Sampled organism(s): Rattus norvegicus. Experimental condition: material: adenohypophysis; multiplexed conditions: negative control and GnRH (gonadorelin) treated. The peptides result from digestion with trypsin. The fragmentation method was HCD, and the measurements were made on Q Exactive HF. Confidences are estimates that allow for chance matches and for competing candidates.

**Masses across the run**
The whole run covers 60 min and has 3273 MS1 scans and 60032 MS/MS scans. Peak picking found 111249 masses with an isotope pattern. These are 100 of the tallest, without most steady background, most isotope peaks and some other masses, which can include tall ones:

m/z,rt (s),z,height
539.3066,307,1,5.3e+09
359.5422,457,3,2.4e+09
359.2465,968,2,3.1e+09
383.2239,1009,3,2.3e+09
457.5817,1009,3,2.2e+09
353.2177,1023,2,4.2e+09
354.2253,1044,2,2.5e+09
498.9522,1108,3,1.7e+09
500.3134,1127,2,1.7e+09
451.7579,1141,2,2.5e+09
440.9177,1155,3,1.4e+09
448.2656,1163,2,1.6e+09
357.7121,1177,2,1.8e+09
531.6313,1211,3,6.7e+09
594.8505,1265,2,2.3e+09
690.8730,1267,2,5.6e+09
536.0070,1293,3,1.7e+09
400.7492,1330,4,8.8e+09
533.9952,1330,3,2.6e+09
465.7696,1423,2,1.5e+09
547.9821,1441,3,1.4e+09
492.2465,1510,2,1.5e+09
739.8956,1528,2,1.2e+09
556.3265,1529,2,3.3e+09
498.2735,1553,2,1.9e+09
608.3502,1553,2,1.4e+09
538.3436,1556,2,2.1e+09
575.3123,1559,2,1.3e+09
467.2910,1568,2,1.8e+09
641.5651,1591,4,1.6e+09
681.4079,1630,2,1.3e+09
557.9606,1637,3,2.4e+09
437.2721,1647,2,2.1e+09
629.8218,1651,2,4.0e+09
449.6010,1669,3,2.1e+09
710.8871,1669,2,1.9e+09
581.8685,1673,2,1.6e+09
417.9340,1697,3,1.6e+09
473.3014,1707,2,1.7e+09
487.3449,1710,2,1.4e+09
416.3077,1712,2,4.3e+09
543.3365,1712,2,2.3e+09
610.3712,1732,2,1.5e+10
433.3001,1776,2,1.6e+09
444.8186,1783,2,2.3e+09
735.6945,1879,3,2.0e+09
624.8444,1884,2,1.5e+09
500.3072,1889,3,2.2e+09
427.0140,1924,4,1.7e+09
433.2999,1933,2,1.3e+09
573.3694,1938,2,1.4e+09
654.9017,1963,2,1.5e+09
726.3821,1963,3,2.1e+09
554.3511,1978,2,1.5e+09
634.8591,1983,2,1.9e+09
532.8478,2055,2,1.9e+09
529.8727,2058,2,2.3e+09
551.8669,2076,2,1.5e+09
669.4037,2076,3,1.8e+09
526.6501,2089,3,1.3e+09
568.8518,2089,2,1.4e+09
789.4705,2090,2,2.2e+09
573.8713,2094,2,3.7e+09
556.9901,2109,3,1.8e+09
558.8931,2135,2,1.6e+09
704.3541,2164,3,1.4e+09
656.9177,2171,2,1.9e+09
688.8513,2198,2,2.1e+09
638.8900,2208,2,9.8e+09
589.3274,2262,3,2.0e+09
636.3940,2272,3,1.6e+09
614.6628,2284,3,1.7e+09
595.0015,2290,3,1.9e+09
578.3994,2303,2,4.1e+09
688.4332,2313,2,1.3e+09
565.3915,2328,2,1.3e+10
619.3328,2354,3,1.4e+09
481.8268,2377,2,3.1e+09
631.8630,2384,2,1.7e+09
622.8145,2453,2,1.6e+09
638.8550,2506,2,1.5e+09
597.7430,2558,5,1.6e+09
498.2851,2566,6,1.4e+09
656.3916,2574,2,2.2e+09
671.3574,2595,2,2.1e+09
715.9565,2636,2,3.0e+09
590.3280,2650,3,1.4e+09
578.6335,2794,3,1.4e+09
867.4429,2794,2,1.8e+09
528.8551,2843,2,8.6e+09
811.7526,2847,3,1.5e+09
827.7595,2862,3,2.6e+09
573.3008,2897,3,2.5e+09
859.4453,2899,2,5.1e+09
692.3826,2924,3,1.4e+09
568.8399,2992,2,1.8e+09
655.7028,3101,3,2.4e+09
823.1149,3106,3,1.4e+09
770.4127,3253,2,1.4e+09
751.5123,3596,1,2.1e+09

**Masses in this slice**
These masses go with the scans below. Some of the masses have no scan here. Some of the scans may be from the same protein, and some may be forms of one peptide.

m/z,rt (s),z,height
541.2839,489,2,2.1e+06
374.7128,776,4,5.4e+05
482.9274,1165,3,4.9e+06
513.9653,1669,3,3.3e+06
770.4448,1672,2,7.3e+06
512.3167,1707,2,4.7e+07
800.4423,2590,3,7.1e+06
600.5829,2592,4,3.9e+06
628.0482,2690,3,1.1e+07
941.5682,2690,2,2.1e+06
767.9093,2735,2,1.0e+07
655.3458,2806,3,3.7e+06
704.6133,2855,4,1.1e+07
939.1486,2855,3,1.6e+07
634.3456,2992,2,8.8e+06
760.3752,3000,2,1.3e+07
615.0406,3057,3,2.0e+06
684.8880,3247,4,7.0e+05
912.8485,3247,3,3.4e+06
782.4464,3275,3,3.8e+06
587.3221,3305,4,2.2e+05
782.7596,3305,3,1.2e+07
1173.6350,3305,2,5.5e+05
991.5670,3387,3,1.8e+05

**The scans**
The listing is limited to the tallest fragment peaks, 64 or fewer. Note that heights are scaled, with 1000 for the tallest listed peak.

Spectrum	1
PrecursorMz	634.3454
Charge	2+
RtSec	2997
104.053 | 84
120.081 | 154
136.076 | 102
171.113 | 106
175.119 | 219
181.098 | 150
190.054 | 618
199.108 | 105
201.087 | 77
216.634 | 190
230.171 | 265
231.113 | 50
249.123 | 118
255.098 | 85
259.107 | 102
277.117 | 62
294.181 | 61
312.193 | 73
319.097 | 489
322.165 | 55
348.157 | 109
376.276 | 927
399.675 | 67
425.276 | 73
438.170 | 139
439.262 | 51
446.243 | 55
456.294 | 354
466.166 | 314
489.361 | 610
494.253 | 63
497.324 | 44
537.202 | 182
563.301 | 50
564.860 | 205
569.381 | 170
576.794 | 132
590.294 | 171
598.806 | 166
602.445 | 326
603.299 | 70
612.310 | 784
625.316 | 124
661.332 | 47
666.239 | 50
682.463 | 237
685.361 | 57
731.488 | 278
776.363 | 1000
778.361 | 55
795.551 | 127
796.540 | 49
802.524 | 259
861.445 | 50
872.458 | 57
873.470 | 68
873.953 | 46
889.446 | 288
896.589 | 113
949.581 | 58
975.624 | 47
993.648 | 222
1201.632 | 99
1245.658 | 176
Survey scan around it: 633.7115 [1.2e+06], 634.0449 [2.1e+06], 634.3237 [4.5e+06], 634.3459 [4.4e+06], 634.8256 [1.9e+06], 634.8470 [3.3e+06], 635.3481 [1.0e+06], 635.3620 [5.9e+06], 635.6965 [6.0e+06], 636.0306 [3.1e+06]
Annotation: Imm-M = 104.053, Imm-F = 120.081, b1 = 190.054, cleaved tag = 230.171, b2-CH4SO = 255.098, b2 = 319.097, int EFA = 348.157, y1 = 376.276, a3 = 438.170, b3 = 466.166, y2 = 489.361, b4 = 537.202, y3 = 602.445, b5 = 666.239, y4 = 731.488, y5 = 802.524
Peptide: (ac)-M(ox)EFAELIK(tmt) (0.99)

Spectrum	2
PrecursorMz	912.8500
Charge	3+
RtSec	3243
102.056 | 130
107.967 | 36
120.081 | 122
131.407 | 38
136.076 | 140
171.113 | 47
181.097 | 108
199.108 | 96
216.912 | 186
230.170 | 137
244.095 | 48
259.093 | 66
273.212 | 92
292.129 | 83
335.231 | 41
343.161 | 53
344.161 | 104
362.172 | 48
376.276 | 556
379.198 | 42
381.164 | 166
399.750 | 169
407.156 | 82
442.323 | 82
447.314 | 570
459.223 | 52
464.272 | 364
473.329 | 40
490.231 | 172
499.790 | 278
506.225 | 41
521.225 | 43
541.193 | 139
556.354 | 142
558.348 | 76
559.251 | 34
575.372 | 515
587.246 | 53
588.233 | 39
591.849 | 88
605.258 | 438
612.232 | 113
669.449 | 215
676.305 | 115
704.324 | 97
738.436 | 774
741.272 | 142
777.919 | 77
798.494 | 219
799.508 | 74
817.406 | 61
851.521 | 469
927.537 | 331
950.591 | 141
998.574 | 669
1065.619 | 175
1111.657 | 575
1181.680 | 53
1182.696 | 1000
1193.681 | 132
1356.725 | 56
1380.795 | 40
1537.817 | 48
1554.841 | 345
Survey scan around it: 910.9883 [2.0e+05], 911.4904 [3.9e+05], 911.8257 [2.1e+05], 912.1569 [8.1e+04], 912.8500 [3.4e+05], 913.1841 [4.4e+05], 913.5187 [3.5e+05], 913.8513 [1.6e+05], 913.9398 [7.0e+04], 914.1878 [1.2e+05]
Annotation: Imm-E = 102.056, Imm-Y = 136.076, int PT-CO = 171.113, int PT-H2O = 181.097, int PT = 199.108, cleaved tag = 230.170, int QD = 244.095, int EE = 259.093, int YQ = 292.129, int QDV = 343.161, int PTY-H2O = 344.161, int PTY = 362.172, y1 = 376.276, int YQD = 407.156, b2 = 442.323, y2 = 447.314, int PTYQ = 490.231, int YQDV = 506.225, y3-NH3 = 558.348, y3 = 575.372, int PTYQD = 605.258, b4 = 669.449, int PTYQDV = 704.324, y4 = 738.436, y11^2+ = 777.919, b5 = 798.494, y5 = 851.521, b6 = 927.537, y6 = 950.591, b7 = 998.574, y7 = 1065.619, b8 = 1111.657, b9 = 1182.696, y8 = 1193.681, b11 = 1380.795, y11-NH3 = 1537.817, y11 = 1554.841
Peptide: (tmt)-LVNLEEALAPTYQDVLYQAK(tmt) (0.99)

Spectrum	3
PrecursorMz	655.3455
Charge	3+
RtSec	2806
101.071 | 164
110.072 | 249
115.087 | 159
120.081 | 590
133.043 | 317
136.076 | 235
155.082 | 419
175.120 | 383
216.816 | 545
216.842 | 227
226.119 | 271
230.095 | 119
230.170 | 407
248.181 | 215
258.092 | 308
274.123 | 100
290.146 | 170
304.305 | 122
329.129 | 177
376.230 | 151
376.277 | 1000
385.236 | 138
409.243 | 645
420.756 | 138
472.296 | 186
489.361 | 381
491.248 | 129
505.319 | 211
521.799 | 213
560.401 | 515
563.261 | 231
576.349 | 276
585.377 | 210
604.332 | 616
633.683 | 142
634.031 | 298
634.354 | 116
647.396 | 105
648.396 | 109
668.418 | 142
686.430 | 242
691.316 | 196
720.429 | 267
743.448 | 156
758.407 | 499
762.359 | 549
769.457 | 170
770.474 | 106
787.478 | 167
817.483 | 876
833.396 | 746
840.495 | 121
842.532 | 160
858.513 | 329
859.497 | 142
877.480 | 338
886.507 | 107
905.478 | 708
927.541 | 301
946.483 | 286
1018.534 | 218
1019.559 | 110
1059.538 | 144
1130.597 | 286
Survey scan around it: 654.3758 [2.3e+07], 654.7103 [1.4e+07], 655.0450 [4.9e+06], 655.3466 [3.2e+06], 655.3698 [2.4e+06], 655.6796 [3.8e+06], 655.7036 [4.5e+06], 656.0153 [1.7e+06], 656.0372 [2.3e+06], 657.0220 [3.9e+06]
Annotation: Imm-Q = 101.071, Imm-C(cam) = 133.043, y1 = 175.120, cleaved tag = 230.170, y2 = 290.146, b2 = 472.296, y4 = 563.261, b3 = 585.377, b4-H2O = 668.418, b4 = 686.430, y5 = 691.316, y6 = 762.359, b5-H2O = 769.457, b5 = 787.478, y7 = 833.396, b6-H2O = 840.495, b6 = 858.513, y8 = 946.483, b7 = 1018.534
Peptide: (tmt)-EILTTAC(cam)LAAQC(cam)IDR (0.99)

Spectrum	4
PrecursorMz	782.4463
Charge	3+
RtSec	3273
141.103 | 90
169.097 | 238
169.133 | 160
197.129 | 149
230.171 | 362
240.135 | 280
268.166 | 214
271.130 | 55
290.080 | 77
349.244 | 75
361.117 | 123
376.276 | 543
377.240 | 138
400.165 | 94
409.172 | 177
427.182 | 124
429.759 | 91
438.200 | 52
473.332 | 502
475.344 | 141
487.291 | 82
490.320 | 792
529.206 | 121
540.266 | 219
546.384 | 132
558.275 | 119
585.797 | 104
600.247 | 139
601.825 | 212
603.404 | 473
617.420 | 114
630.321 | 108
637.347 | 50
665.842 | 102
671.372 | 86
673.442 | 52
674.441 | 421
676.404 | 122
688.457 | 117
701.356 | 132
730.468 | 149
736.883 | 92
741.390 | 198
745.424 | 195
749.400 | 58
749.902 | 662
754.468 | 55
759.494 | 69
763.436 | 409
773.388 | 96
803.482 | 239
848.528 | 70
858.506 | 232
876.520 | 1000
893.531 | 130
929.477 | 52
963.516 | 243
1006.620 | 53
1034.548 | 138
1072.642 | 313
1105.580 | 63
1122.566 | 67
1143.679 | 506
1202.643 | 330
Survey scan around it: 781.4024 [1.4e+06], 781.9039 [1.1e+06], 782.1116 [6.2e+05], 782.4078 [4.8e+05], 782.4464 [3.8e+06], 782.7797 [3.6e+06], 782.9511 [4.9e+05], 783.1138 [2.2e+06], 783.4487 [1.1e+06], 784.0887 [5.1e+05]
Annotation: int AP-CO = 141.103, int AP = 169.097, int PV-CO = 169.133, int PV = 197.129, cleaved tag = 230.171, int APA = 240.135, int PVA = 268.166, int C(cam)E = 290.080, a1 = 349.244, int AC(cam)E = 361.117, y1 = 376.276, b1 = 377.240, int PAAC(cam) = 400.165, b2 = 490.320, int PAAC(cam)E = 529.206, int PAAC(cam)EA = 600.247, y9^2+ = 601.825, y3 = 603.404, y10^2+ = 637.347, y4 = 674.441, b3 = 676.404, b4-H2O = 745.424, b4 = 763.436, y5 = 803.482, a5 = 848.528, b5-H2O = 858.506, b5 = 876.520, y6 = 963.516, y7 = 1034.548, b7 = 1072.642, y8 = 1105.580, b8 = 1143.679, y9 = 1202.643
Peptide: (tmt)-FLWSLPVAPAAC(cam)EALNK(tmt) (0.99)

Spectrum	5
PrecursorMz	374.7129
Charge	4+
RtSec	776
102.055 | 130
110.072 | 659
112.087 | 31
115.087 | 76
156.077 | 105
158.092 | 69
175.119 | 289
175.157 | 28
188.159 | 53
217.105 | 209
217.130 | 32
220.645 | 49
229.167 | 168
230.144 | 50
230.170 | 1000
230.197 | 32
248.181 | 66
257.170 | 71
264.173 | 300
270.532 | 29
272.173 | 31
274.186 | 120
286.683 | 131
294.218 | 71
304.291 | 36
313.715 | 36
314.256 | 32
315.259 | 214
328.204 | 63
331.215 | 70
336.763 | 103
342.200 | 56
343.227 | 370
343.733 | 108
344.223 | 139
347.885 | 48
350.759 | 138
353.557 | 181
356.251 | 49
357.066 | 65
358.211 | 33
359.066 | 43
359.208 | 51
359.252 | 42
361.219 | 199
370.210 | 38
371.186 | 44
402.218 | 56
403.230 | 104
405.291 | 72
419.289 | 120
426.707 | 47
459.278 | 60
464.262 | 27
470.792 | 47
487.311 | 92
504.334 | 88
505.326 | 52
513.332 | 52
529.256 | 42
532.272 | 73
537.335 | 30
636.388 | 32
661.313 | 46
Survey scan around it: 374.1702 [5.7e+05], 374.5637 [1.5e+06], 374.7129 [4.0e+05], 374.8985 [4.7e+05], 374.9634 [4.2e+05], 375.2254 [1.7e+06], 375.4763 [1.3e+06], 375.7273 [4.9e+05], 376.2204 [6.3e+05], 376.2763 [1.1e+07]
Annotation: Imm-E = 102.055, Imm-H = 110.072, cleaved tag = 230.170, y2^2+ = 257.170, y3^2+ = 313.715, b1 = 331.215, y1-NH3 = 359.252, precursor-H2O^4+ = 370.210, b5^2+ = 371.186, b6-H2O^2+ = 426.707, y6^2+ = 464.262, y2 = 513.332
Peptide: (tmt)-THTGDELHK(tmt) (0.95)

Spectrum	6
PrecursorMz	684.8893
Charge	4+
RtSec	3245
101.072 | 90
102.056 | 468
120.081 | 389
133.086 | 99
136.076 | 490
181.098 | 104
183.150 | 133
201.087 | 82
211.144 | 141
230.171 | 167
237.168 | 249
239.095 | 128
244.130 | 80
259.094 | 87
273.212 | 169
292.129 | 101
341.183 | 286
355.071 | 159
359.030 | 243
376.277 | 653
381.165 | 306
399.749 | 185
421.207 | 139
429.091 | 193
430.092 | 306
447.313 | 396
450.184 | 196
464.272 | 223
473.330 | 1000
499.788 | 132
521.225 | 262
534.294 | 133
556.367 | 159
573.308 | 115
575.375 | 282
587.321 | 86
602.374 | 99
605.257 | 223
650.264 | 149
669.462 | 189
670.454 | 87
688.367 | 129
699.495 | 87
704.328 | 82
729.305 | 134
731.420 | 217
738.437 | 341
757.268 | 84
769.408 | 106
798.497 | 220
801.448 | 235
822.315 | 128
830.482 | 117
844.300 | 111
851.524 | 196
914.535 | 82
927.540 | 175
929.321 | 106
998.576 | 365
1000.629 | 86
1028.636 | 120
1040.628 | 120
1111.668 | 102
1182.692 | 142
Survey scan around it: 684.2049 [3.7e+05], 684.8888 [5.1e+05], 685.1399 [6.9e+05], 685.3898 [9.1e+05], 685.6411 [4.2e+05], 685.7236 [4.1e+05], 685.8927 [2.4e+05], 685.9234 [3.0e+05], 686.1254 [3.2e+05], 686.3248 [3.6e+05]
The same neutral mass as scan 2, at another charge and at about the same time. Shared peaks include that scan's b7, b8, b9, y1, y2, y3, y4 and y5.
Annotation: Imm-Q = 101.072, Imm-E = 102.056, Imm-Y = 136.076, cleaved tag = 230.171, y1 = 376.277, y2 = 447.313, b3 = 556.367, y3 = 575.375, int PTYQD = 605.257, b4 = 669.462, int PTYQDV = 704.328, y4 = 738.437, y11-NH3^2+ = 769.408, b5 = 798.497, y5 = 851.524, b6 = 927.540, b7 = 998.576, b8 = 1111.668, b9 = 1182.692
Peptide: (tmt)-LVNLEEALAPTYQDVLYQAK(tmt) (0.99)

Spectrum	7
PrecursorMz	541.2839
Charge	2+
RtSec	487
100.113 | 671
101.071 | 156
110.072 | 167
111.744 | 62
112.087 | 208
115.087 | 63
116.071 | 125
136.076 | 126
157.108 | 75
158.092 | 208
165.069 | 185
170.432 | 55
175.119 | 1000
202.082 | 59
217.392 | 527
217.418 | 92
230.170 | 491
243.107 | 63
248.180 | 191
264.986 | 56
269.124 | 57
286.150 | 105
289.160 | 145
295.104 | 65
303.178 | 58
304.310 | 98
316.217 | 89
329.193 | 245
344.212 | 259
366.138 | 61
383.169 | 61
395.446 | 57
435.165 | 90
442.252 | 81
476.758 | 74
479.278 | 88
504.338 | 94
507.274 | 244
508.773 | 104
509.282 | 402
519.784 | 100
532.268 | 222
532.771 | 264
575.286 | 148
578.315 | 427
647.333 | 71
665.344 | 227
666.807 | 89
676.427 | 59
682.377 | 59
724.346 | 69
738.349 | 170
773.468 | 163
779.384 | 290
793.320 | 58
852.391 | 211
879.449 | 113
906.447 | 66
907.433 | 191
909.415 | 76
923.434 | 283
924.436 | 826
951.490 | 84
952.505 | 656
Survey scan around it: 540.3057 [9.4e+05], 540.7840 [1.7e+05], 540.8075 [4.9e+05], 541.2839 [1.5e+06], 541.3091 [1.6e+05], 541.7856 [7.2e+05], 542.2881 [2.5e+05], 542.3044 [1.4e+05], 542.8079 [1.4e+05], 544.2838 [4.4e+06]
Annotation: Imm-Q = 101.071, Imm-R-NH3 = 112.087, Imm-Y = 136.076, y1-H2O = 157.108, y1-NH3 = 158.092, y1 = 175.119, cleaved tag = 230.170, y2-NH3 = 286.150, y2 = 303.178, a1 = 316.217, b1 = 344.212, a2 = 479.278, b2 = 507.274, precursor-H2O^2+ = 532.268, precursor-NH3^2+ = 532.771, y5 = 575.286, b3 = 578.315, b4-H2O = 647.333, b4 = 665.344, y6 = 738.349, b5 = 779.384, a6 = 879.449, b6 = 907.433
Peptide: (tmt)-NYASNQR (0.98)

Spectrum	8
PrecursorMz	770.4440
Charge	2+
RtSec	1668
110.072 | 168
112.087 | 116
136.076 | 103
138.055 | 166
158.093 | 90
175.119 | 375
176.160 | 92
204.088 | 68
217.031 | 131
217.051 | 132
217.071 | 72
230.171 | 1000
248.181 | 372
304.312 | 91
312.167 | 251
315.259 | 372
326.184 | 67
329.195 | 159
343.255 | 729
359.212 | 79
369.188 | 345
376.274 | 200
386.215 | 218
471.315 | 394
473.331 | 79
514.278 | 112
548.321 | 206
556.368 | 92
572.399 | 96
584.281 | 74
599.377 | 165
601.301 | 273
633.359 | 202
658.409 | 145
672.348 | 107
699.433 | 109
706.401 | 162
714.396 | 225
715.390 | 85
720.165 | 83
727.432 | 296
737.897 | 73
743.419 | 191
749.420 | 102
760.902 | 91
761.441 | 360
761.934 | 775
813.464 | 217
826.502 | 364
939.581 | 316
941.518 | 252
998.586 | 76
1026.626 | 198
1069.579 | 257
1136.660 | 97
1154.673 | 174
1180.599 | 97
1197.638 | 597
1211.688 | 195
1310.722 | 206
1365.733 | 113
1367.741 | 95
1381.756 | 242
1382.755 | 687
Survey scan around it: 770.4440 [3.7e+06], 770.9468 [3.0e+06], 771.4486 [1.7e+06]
Annotation: Imm-R-NH3 = 112.087, y1-NH3 = 158.093, y1 = 175.119, cleaved tag = 230.171, y3-NH3 = 312.167, a1 = 315.259, y3 = 329.195, b1 = 343.255, y4-NH3 = 369.188, y4 = 386.215, b2 = 471.315, y5 = 514.278, y6-NH3 = 584.281, b3 = 599.377, y6 = 601.301, a4 = 699.433, y7 = 714.396, b4 = 727.432, precursor-H2O^2+ = 761.441, precursor-NH3^2+ = 761.934, y8 = 813.464, b5 = 826.502, b6 = 939.581, y9 = 941.518, b7 = 1026.626, y10 = 1069.579, b8-H2O = 1136.660, b8 = 1154.673, y11-NH3 = 1180.599, y11 = 1197.638, b9 = 1211.688
Peptide: (tmt)-LQQQVLSQGPGR (0.99)

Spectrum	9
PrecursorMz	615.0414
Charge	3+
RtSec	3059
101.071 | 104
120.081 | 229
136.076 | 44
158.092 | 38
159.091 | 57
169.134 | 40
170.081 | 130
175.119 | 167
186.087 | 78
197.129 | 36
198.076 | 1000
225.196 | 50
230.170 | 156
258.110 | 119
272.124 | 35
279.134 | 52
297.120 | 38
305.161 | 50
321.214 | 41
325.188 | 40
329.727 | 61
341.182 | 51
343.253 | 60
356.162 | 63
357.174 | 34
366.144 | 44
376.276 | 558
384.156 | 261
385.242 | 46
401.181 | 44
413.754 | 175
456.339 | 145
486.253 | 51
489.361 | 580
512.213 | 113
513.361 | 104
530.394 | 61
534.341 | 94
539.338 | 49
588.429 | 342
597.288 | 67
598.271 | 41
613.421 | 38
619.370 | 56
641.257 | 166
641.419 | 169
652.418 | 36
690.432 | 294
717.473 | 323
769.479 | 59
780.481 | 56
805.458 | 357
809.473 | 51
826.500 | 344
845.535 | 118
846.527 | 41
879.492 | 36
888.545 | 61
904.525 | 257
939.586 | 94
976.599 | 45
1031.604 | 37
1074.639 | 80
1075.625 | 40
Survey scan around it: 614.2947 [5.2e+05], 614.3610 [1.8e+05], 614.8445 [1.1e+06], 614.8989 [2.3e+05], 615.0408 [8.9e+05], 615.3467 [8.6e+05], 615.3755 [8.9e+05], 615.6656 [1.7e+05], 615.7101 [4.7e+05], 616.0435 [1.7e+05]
Annotation: Imm-Q = 101.071, Imm-F = 120.081, y1-NH3 = 158.092, y1 = 175.119, cleaved tag = 230.170, int VDG = 272.124, b1 = 343.253, b2 = 456.339, b3 = 513.361, y4 = 534.341, a4 = 613.421, b4 = 641.419, y6 = 690.432, b5 = 769.479, y7 = 805.458, b6-NH3 = 809.473, b6 = 826.500, y8 = 904.525, b7 = 939.586, y10 = 1074.639
Peptide: (tmt)-LIGQQGLVDGVFLVR (0.99)

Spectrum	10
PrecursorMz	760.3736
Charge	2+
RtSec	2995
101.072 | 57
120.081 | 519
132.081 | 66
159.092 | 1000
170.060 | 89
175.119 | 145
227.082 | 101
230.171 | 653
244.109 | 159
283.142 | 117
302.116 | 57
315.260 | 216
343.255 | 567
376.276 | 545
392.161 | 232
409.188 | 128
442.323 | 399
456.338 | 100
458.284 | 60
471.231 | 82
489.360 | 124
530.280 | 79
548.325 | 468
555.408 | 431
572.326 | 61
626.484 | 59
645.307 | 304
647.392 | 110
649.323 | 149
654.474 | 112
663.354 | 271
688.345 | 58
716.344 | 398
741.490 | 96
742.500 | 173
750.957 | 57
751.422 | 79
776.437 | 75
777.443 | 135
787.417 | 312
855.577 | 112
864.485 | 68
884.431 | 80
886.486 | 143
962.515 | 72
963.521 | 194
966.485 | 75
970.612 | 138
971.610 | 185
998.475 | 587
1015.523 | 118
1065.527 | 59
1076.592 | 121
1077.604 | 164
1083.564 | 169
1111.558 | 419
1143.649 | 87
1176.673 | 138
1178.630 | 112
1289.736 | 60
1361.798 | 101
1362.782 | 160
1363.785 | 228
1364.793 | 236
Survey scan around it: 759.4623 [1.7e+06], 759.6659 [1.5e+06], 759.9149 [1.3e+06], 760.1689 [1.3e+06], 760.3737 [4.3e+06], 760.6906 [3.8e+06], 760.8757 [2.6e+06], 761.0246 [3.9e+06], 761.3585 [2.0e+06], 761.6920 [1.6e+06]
Annotation: Imm-Q = 101.072, Imm-F = 120.081, Imm-W = 159.092, cleaved tag = 230.171, int PAGG = 283.142, y3 = 409.188, b3 = 530.280, b4 = 645.307, a5 = 688.345, b5 = 716.344, b7 = 884.431, b9 = 998.475, a10 = 1083.564, b10 = 1111.558
Peptide: (tmt)-GQDDAPAGGIWGF (0.99)

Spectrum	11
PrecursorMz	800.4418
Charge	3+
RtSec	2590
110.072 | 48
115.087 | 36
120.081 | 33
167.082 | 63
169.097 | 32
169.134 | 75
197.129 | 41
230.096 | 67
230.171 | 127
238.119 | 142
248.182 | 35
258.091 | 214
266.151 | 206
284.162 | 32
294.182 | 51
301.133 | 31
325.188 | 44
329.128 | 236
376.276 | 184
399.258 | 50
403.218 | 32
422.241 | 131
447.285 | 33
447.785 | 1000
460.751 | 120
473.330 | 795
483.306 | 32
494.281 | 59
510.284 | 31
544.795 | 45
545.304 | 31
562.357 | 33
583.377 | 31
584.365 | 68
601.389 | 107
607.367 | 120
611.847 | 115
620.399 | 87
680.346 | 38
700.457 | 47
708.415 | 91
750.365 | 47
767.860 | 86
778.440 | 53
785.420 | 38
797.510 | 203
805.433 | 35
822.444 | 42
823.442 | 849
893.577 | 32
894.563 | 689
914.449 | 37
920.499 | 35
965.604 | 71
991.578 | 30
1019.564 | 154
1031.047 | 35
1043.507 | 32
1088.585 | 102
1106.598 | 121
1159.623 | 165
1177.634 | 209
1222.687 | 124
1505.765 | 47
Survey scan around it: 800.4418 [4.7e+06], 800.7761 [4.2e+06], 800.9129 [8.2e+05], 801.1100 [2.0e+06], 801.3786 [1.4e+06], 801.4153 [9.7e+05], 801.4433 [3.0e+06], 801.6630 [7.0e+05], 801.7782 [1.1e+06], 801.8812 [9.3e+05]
Annotation: int AP = 169.097, int PV-CO = 169.134, int PV = 197.129, int PC(cam)-CO = 230.096, cleaved tag = 230.171, int PC(cam) = 258.091, int APP = 266.151, int PVS = 284.162, int PPV = 294.182, int PVQ = 325.188, int APC(cam) = 329.128, y1 = 376.276, y5^2+ = 399.258, int PPVQ = 422.241, y6^2+ = 447.785, y2 = 473.330, y7^2+ = 483.306, b2 = 494.281, y3-H2O = 583.377, y3-NH3 = 584.365, y3 = 601.389, b3 = 607.367, y9^2+ = 611.847, y4 = 700.457, b4 = 708.415, y5 = 797.510, b5-H2O = 805.433, b5 = 823.442, y6 = 894.563, b6 = 920.499, y7 = 965.604, b7 = 1019.564, b8-H2O = 1088.585, b8 = 1106.598, b9-H2O = 1159.623, b9 = 1177.634, y9 = 1222.687, b12 = 1505.765
Peptide: (tmt)-TYITDPVSAPC(cam)APPVQPK(tmt) (0.99)

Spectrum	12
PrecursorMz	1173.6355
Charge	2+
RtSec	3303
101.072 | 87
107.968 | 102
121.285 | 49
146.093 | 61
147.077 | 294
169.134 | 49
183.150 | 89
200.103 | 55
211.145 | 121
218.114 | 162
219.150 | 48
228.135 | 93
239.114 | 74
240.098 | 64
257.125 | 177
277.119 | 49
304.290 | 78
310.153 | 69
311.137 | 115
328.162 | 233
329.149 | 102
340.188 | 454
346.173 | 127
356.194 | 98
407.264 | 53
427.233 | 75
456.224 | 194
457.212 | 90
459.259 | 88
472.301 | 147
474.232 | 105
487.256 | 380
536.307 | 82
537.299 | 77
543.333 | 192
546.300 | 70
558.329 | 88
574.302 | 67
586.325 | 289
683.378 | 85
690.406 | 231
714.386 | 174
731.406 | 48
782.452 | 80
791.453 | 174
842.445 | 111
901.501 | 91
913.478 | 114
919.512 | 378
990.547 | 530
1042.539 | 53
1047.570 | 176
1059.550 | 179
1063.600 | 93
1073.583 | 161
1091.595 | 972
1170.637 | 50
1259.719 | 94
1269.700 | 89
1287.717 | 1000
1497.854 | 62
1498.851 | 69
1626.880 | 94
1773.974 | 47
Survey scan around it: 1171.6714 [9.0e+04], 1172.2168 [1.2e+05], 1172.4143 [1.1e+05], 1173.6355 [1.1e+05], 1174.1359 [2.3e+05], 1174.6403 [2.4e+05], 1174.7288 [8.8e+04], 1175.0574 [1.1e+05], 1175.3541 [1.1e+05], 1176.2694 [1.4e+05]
Annotation: Imm-Q = 101.072, y1 = 147.077, int PL-CO = 183.150, y2-H2O = 200.103, int PL = 211.145, y2 = 218.114, int VQ = 228.135, int QQ = 257.125, int EF = 277.119, y3-H2O = 328.162, y3-NH3 = 329.149, int PLE = 340.188, y3 = 346.173, int VQQ = 356.194, int PVPL = 407.264, int VQQA = 427.233, y4-H2O = 456.224, b2 = 472.301, y4 = 474.232, int PLEF = 487.256, int PVPLE = 536.307, b3 = 543.333, int PLEFV = 586.325, int PVPLEF = 683.378, b4 = 690.406, int PLEFVQ = 714.386, b5 = 791.453, b6-H2O = 901.501, b6 = 919.512, b7 = 990.547, y9 = 1059.550, a8 = 1063.600, b8-H2O = 1073.583, b8 = 1091.595, b9-H2O = 1170.637, a10 = 1259.719, b10-H2O = 1269.700, b10 = 1287.717, b12 = 1497.854, b12 isotope = 1498.851, b14 = 1773.974
Peptide: (tmt)-LEAFTQATPVPLEFVQQAQ (0.99)

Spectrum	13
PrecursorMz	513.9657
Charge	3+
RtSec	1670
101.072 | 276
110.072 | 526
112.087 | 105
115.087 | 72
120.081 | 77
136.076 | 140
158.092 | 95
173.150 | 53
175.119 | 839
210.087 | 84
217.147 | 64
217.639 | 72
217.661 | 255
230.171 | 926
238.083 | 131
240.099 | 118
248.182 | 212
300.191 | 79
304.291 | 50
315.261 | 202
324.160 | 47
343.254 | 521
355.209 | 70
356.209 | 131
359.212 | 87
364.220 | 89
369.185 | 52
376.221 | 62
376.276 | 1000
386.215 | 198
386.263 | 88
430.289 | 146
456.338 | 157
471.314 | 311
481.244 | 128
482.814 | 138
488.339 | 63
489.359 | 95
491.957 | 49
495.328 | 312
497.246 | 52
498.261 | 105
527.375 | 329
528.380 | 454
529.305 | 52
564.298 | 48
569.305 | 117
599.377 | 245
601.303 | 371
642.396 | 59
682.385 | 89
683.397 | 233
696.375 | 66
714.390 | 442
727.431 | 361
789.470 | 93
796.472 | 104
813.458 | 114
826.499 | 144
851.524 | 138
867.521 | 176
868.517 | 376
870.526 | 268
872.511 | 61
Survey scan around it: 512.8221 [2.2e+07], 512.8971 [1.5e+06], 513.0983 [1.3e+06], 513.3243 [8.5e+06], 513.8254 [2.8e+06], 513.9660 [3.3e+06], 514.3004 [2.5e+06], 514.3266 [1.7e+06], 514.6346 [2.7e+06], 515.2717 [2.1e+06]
The same neutral mass as scan 8, at another charge and at about the same time. Shared peaks include that scan's b3, b4, b5, y1, y4, y6, y7 and y8.
Annotation: Imm-Q = 101.072, Imm-R-NH3 = 112.087, y1-NH3 = 158.092, y1 = 175.119, cleaved tag = 230.171, int VLS = 300.191, a1 = 315.261, b1 = 343.254, y4-NH3 = 369.185, y4 = 386.215, b2 = 471.314, y5-NH3 = 497.246, b3 = 599.377, y6 = 601.303, y7-H2O = 696.375, y7 = 714.390, b4 = 727.431, y8 = 813.458, b5 = 826.499
Peptide: (tmt)-LQQQVLSQGPGR (0.99)

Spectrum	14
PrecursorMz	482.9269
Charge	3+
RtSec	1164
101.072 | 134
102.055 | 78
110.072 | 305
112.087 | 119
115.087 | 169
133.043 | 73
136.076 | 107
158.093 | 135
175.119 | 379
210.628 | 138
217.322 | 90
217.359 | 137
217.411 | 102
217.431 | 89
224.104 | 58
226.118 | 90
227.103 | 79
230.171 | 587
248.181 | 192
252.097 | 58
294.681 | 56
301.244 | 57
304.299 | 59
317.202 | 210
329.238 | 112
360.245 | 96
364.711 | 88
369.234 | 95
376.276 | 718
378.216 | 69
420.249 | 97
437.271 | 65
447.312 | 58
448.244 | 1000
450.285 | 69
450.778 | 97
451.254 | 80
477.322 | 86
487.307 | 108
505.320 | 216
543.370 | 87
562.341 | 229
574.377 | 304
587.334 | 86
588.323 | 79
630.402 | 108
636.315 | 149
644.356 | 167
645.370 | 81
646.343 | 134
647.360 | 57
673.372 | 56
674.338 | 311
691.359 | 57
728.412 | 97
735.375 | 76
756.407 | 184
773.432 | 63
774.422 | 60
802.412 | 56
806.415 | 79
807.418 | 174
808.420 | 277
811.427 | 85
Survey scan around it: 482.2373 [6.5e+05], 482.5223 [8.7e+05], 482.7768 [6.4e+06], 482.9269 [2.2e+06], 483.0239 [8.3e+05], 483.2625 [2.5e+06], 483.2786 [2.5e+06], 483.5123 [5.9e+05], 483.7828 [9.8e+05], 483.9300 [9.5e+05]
Annotation: Imm-Q = 101.072, Imm-E = 102.055, cleaved tag = 230.171, b1 = 317.202, y1 = 376.276, y5-H2O^2+ = 378.216, a2 = 420.249, b2 = 448.244, y2-H2O = 487.307, y2 = 505.320, y3 = 562.341, y4 = 645.370, a4 = 646.343, b4 = 674.338, y5-NH3 = 756.407, y5 = 773.432
Peptide: (tmt)-SMPEQT(-h2o)GEK(tmt) (0.90)

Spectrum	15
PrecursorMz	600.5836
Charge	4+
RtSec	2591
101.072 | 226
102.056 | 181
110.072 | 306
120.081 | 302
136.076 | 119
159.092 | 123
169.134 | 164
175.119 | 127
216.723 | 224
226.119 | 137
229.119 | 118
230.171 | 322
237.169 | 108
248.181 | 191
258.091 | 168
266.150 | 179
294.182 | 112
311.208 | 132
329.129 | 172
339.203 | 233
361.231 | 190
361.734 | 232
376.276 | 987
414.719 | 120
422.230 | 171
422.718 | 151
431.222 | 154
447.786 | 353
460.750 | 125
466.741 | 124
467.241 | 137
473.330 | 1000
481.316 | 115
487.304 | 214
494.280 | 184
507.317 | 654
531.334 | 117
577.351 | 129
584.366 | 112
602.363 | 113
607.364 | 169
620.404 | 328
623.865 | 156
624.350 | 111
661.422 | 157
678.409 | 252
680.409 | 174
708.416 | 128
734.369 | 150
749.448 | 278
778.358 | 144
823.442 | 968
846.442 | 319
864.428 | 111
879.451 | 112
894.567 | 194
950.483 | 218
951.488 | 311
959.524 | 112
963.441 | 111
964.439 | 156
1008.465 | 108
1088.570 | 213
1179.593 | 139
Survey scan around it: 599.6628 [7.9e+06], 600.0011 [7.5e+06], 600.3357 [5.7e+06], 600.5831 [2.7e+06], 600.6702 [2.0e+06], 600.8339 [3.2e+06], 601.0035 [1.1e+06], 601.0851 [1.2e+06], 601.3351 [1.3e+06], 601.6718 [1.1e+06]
Same neutral mass as scan 11, in a different charge state and at about the same time. Shared peaks include that scan's b2, b3, b4, b5, y1, y2, y6 and y6^2+.
Annotation: Imm-Q = 101.072, Imm-Y = 136.076, cleaved tag = 230.171, y2^2+ = 237.169, int APP = 266.150, int PPV = 294.182, int APC(cam) = 329.129, y1 = 376.276, y6^2+ = 447.786, y2 = 473.330, b2 = 494.280, y3-NH3 = 584.366, b3 = 607.364, b4 = 708.416, b5 = 823.442, y6 = 894.567
Peptide: (tmt)-TYITDPVSAPC(cam)APPVQPK(tmt) (0.90)
Further peaks fit a co-eluting peptide: (tmt)-SLTC(cam)TSAVEIMK(tmt) [z=3] - y2 = 507.317, b3 = 531.334, y3 = 620.404, y4 = 749.448, b6 = 879.451, b7 = 950.483

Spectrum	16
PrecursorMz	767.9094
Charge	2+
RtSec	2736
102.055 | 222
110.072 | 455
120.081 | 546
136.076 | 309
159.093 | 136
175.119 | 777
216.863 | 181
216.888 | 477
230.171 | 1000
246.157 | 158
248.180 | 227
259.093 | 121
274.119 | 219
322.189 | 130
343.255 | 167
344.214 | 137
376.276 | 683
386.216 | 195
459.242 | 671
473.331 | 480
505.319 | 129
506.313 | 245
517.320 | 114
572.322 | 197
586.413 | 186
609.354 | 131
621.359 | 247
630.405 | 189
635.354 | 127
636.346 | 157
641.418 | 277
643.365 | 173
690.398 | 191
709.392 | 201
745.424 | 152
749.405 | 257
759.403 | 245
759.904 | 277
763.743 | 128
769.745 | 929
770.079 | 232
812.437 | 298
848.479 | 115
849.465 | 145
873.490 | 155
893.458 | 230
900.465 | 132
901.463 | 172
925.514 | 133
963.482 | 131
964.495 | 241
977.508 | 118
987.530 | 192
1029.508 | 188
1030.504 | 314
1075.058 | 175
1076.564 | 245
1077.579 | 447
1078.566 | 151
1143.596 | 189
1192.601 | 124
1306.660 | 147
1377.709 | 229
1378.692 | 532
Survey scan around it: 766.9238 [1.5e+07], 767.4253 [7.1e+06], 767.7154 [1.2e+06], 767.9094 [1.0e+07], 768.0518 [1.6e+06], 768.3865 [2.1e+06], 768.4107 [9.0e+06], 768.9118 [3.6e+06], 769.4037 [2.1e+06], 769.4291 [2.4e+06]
Annotation: nothing assigned
Peptide: not identified

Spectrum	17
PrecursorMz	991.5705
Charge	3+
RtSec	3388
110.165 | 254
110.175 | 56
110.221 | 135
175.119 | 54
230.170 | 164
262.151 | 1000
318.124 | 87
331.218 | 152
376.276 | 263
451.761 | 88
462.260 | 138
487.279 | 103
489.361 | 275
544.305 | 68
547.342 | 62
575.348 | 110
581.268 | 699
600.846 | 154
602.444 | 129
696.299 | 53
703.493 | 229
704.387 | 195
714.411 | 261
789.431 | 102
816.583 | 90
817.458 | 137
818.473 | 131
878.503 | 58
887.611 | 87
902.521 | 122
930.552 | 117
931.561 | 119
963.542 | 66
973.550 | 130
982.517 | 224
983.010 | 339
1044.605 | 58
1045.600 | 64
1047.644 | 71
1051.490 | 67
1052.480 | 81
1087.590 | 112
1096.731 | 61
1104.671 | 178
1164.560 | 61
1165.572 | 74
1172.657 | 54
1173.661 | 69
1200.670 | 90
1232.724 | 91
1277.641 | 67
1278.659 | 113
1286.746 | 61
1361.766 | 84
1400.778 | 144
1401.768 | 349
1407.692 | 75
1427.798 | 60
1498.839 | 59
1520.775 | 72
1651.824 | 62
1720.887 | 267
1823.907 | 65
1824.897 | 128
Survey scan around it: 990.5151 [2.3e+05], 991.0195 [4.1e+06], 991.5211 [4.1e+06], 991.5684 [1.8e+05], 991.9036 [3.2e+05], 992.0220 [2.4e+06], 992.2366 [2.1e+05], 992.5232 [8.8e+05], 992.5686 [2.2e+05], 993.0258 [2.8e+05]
Annotation: cleaved tag = 230.170, y1 = 376.276, y2 = 489.361, y3 = 602.444, y4 = 703.493, b6 = 789.431, y5 = 816.583, y14-NH3^2+ = 878.503, y6 = 887.611, b7 = 902.521, b8 = 973.550, y7 = 1047.644, b9 = 1087.590, y8 = 1104.671, b10 = 1200.670, y9 = 1232.724, y10 = 1361.766, b12 = 1427.798, b13 = 1498.839
Peptide: (tmt)-VNTSSALANINLALEQGC(cam)ALTLLK(tmt) (0.99)

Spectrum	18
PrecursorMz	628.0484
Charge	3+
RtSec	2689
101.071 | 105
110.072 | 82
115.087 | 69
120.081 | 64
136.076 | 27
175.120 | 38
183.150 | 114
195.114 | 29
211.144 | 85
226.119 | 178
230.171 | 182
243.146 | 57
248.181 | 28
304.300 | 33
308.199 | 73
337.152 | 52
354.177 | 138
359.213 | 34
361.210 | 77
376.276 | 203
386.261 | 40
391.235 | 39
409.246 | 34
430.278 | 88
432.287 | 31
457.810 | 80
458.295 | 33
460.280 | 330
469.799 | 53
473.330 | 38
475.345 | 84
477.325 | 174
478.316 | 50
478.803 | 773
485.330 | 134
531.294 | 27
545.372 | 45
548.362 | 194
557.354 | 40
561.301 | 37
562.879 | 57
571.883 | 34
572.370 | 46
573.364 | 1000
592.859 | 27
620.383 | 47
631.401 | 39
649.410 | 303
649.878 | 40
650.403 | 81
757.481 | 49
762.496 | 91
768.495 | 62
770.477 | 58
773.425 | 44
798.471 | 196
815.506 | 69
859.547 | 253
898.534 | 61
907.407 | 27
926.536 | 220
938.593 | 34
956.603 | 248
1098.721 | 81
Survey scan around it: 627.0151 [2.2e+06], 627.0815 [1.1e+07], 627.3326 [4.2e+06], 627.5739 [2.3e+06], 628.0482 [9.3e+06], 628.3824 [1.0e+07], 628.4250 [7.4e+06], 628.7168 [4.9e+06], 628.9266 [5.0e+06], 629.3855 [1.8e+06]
Annotation: Imm-Q = 101.071, int IP-CO = 183.150, int PP = 195.114, int IP = 211.144, int PQ = 226.119, cleaved tag = 230.171, int PPL = 308.199, int PQQ = 354.177, b1 = 361.210, y1 = 376.276, int PPLT = 409.246, y6^2+ = 430.278, a2 = 432.287, b2 = 460.280, y7-H2O^2+ = 469.799, y2 = 477.325, y7^2+ = 478.803, a3 = 545.372, y3 = 548.362, b3 = 573.364, y4-H2O = 631.401, y4 = 649.410, y5 = 762.496, a5 = 770.477, b5 = 798.471, y6 = 859.547, b6 = 926.536, y7-H2O = 938.593, y7 = 956.603
Peptide: (tmt)-MVIPQQPPLTATK(tmt) (0.99)

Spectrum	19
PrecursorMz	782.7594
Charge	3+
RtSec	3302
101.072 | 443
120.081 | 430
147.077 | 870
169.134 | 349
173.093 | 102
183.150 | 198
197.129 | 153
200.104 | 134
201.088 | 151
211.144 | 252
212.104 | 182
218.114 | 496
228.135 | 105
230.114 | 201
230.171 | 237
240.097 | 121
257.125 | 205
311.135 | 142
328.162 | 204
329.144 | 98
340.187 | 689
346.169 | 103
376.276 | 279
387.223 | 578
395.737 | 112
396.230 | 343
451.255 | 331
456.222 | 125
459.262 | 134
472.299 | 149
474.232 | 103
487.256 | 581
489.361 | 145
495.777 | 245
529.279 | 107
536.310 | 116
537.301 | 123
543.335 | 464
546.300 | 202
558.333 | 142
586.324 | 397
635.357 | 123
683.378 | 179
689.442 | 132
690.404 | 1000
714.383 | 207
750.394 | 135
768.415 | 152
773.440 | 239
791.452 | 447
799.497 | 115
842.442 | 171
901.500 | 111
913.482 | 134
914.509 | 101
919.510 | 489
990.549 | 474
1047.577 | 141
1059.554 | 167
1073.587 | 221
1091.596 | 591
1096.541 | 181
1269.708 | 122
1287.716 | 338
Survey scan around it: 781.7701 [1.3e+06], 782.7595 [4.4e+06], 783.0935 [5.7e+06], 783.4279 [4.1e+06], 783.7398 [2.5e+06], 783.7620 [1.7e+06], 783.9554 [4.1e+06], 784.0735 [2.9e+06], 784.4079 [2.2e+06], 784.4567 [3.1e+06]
Same neutral mass as scan 12, in a different charge state and at about the same time. The peaks in common include scan 12's b7, b8, b10, y1, y2, y3, y4 and y9.
Annotation: Imm-Q = 101.072, Imm-F = 120.081, y1 = 147.077, int PV-CO = 169.134, int AT = 173.093, int PL-CO = 183.150, int PV = 197.129, y2-H2O = 200.104, y2-NH3 = 201.088, int PL = 211.144, int TQ-H2O = 212.104, y2 = 218.114, int VQ = 228.135, int TQ = 230.114, cleaved tag = 230.171, int QQ = 257.125, y3-H2O = 328.162, y3-NH3 = 329.144, int PLE = 340.187, y3 = 346.169, y4-H2O = 456.222, b2 = 472.299, y4 = 474.232, int PLEF = 487.256, int PVPLE = 536.310, b3 = 543.335, int PLEFV = 586.324, int PVPLEF = 683.378, b4 = 690.404, int PLEFVQ = 714.383, b5-H2O = 773.440, b5 = 791.452, b6-H2O = 901.500, b6 = 919.510, b7 = 990.549, y9 = 1059.554, b8-H2O = 1073.587, b8 = 1091.596, b10-H2O = 1269.708, b10 = 1287.716
Peptide: (tmt)-LEAFTQATPVPLEFVQQAQ (0.99)

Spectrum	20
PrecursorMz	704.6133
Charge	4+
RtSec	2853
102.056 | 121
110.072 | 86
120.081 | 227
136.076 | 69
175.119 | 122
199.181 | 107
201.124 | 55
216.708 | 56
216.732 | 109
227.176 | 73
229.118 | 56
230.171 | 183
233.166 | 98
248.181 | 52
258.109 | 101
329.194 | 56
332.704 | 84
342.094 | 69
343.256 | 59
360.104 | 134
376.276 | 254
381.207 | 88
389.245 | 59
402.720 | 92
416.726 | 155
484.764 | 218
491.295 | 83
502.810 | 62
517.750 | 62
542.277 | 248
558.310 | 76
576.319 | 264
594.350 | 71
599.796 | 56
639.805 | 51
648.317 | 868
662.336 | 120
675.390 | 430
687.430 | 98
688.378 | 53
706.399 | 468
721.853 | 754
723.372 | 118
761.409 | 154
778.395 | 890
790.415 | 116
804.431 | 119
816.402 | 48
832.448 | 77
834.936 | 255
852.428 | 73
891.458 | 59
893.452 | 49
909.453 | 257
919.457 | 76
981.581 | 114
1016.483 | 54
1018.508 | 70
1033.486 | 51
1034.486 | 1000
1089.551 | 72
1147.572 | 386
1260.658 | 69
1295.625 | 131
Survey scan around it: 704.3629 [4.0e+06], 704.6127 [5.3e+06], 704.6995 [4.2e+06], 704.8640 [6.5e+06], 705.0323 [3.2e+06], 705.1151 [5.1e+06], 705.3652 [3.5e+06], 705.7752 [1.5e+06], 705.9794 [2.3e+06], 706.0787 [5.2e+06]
Annotation: Imm-E = 102.056, Imm-F = 120.081, y1 = 175.119, int LI-CO = 199.181, int TV = 201.124, int LI = 227.176, int VE = 229.118, cleaved tag = 230.171, int EDD-H2O = 342.094, int EDD = 360.104, y5^2+ = 484.764, y6^2+ = 542.277, b4-H2O = 558.310, b4 = 576.319, y7^2+ = 599.796, y8-NH3^2+ = 639.805, y8^2+ = 648.317, b5 = 675.390, y9^2+ = 721.853, y10^2+ = 778.395, b6 = 804.431, y11^2+ = 834.936, a7 = 891.458, b7 = 919.457, b8-H2O = 1016.483, b8 = 1034.486, b9 = 1147.572, b10 = 1260.658, y8 = 1295.625
Peptide: (tmt)-TSGTVEDDLIIFPDDC(cam)EFK(tmt)R (0.99)

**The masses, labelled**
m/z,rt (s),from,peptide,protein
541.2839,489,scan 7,(tmt)-NYASNQR,Iqgap1
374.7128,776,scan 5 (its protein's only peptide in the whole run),(tmt)-THTGDELHK(tmt),Zfp955a (rests on one peptide)
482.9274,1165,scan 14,(tmt)-SMPEQT(-h2o)GEK(tmt),Rpl30
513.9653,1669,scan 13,(tmt)-LQQQVLSQGPGR,Six6
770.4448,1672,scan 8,(tmt)-LQQQVLSQGPGR,Six6
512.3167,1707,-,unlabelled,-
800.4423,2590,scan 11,(tmt)-TYITDPVSAPC(cam)APPVQPK(tmt),Lpp
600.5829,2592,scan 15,(tmt)-TYITDPVSAPC(cam)APPVQPK(tmt),Lpp
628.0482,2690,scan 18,(tmt)-MVIPQQPPLTATK(tmt),Lpp
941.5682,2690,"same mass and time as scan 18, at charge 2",(tmt)-MVIPQQPPLTATK(tmt),Lpp
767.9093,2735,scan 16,unlabelled,-
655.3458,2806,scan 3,(tmt)-EILTTAC(cam)LAAQC(cam)IDR,Mtmr9
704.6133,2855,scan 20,(tmt)-TSGTVEDDLIIFPDDC(cam)EFK(tmt)R,Adrm1
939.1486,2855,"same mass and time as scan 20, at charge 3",(tmt)-TSGTVEDDLIIFPDDC(cam)EFK(tmt)R,Adrm1
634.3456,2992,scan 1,(ac)-M(ox)EFAELIK(tmt),Mtmr9
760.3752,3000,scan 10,(tmt)-GQDDAPAGGIWGF,Prrc1
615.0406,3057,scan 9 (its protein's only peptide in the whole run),(tmt)-LIGQQGLVDGVFLVR,Grb7 (rests on one peptide)
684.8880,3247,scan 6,(tmt)-LVNLEEALAPTYQDVLYQAK(tmt),Iqgap1
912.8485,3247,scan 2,(tmt)-LVNLEEALAPTYQDVLYQAK(tmt),Iqgap1
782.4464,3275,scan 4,(tmt)-FLWSLPVAPAAC(cam)EALNK(tmt),Six6
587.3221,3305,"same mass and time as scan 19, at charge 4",(tmt)-LEAFTQATPVPLEFVQQAQ,Prrc1
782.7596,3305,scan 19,(tmt)-LEAFTQATPVPLEFVQQAQ,Prrc1
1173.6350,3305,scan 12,(tmt)-LEAFTQATPVPLEFVQQAQ,Prrc1
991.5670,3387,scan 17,(tmt)-VNTSSALANINLALEQGC(cam)ALTLLK(tmt),Iqgap1

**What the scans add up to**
- Scans 1 and 3: 2 peptides of Myotubularin-related protein 9 (Mtmr9, A6K6G4). These scans cover residues 1-8 and 310-324 of its 549 residues.
- Scans 2, 6, 7 and 17: 3 peptides of IQ motif containing GTPase activating protein 1 (Iqgap1, A0A8I6AJK7). These scans cover residues 366-385, 422-445 and 1130-1136 of its 1776 residues.
- Scans 4, 8 and 13: 2 peptides of SIX homeobox 6 (Six6, D3ZCC7). These scans cover residues 33-49 and 192-203 of its 246 residues.
- Scans 10, 12 and 19: 2 peptides of Protein PRRC1 (Prrc1, Q3T1I4). These scans cover residues 202-214 and 358-376 of its 443 residues.
- Scans 11, 15 and 18: 2 peptides of Lipoma-preferred partner homolog (Lpp, Q5XI07). These scans cover residues 165-177 and 351-368 of its 632 residues.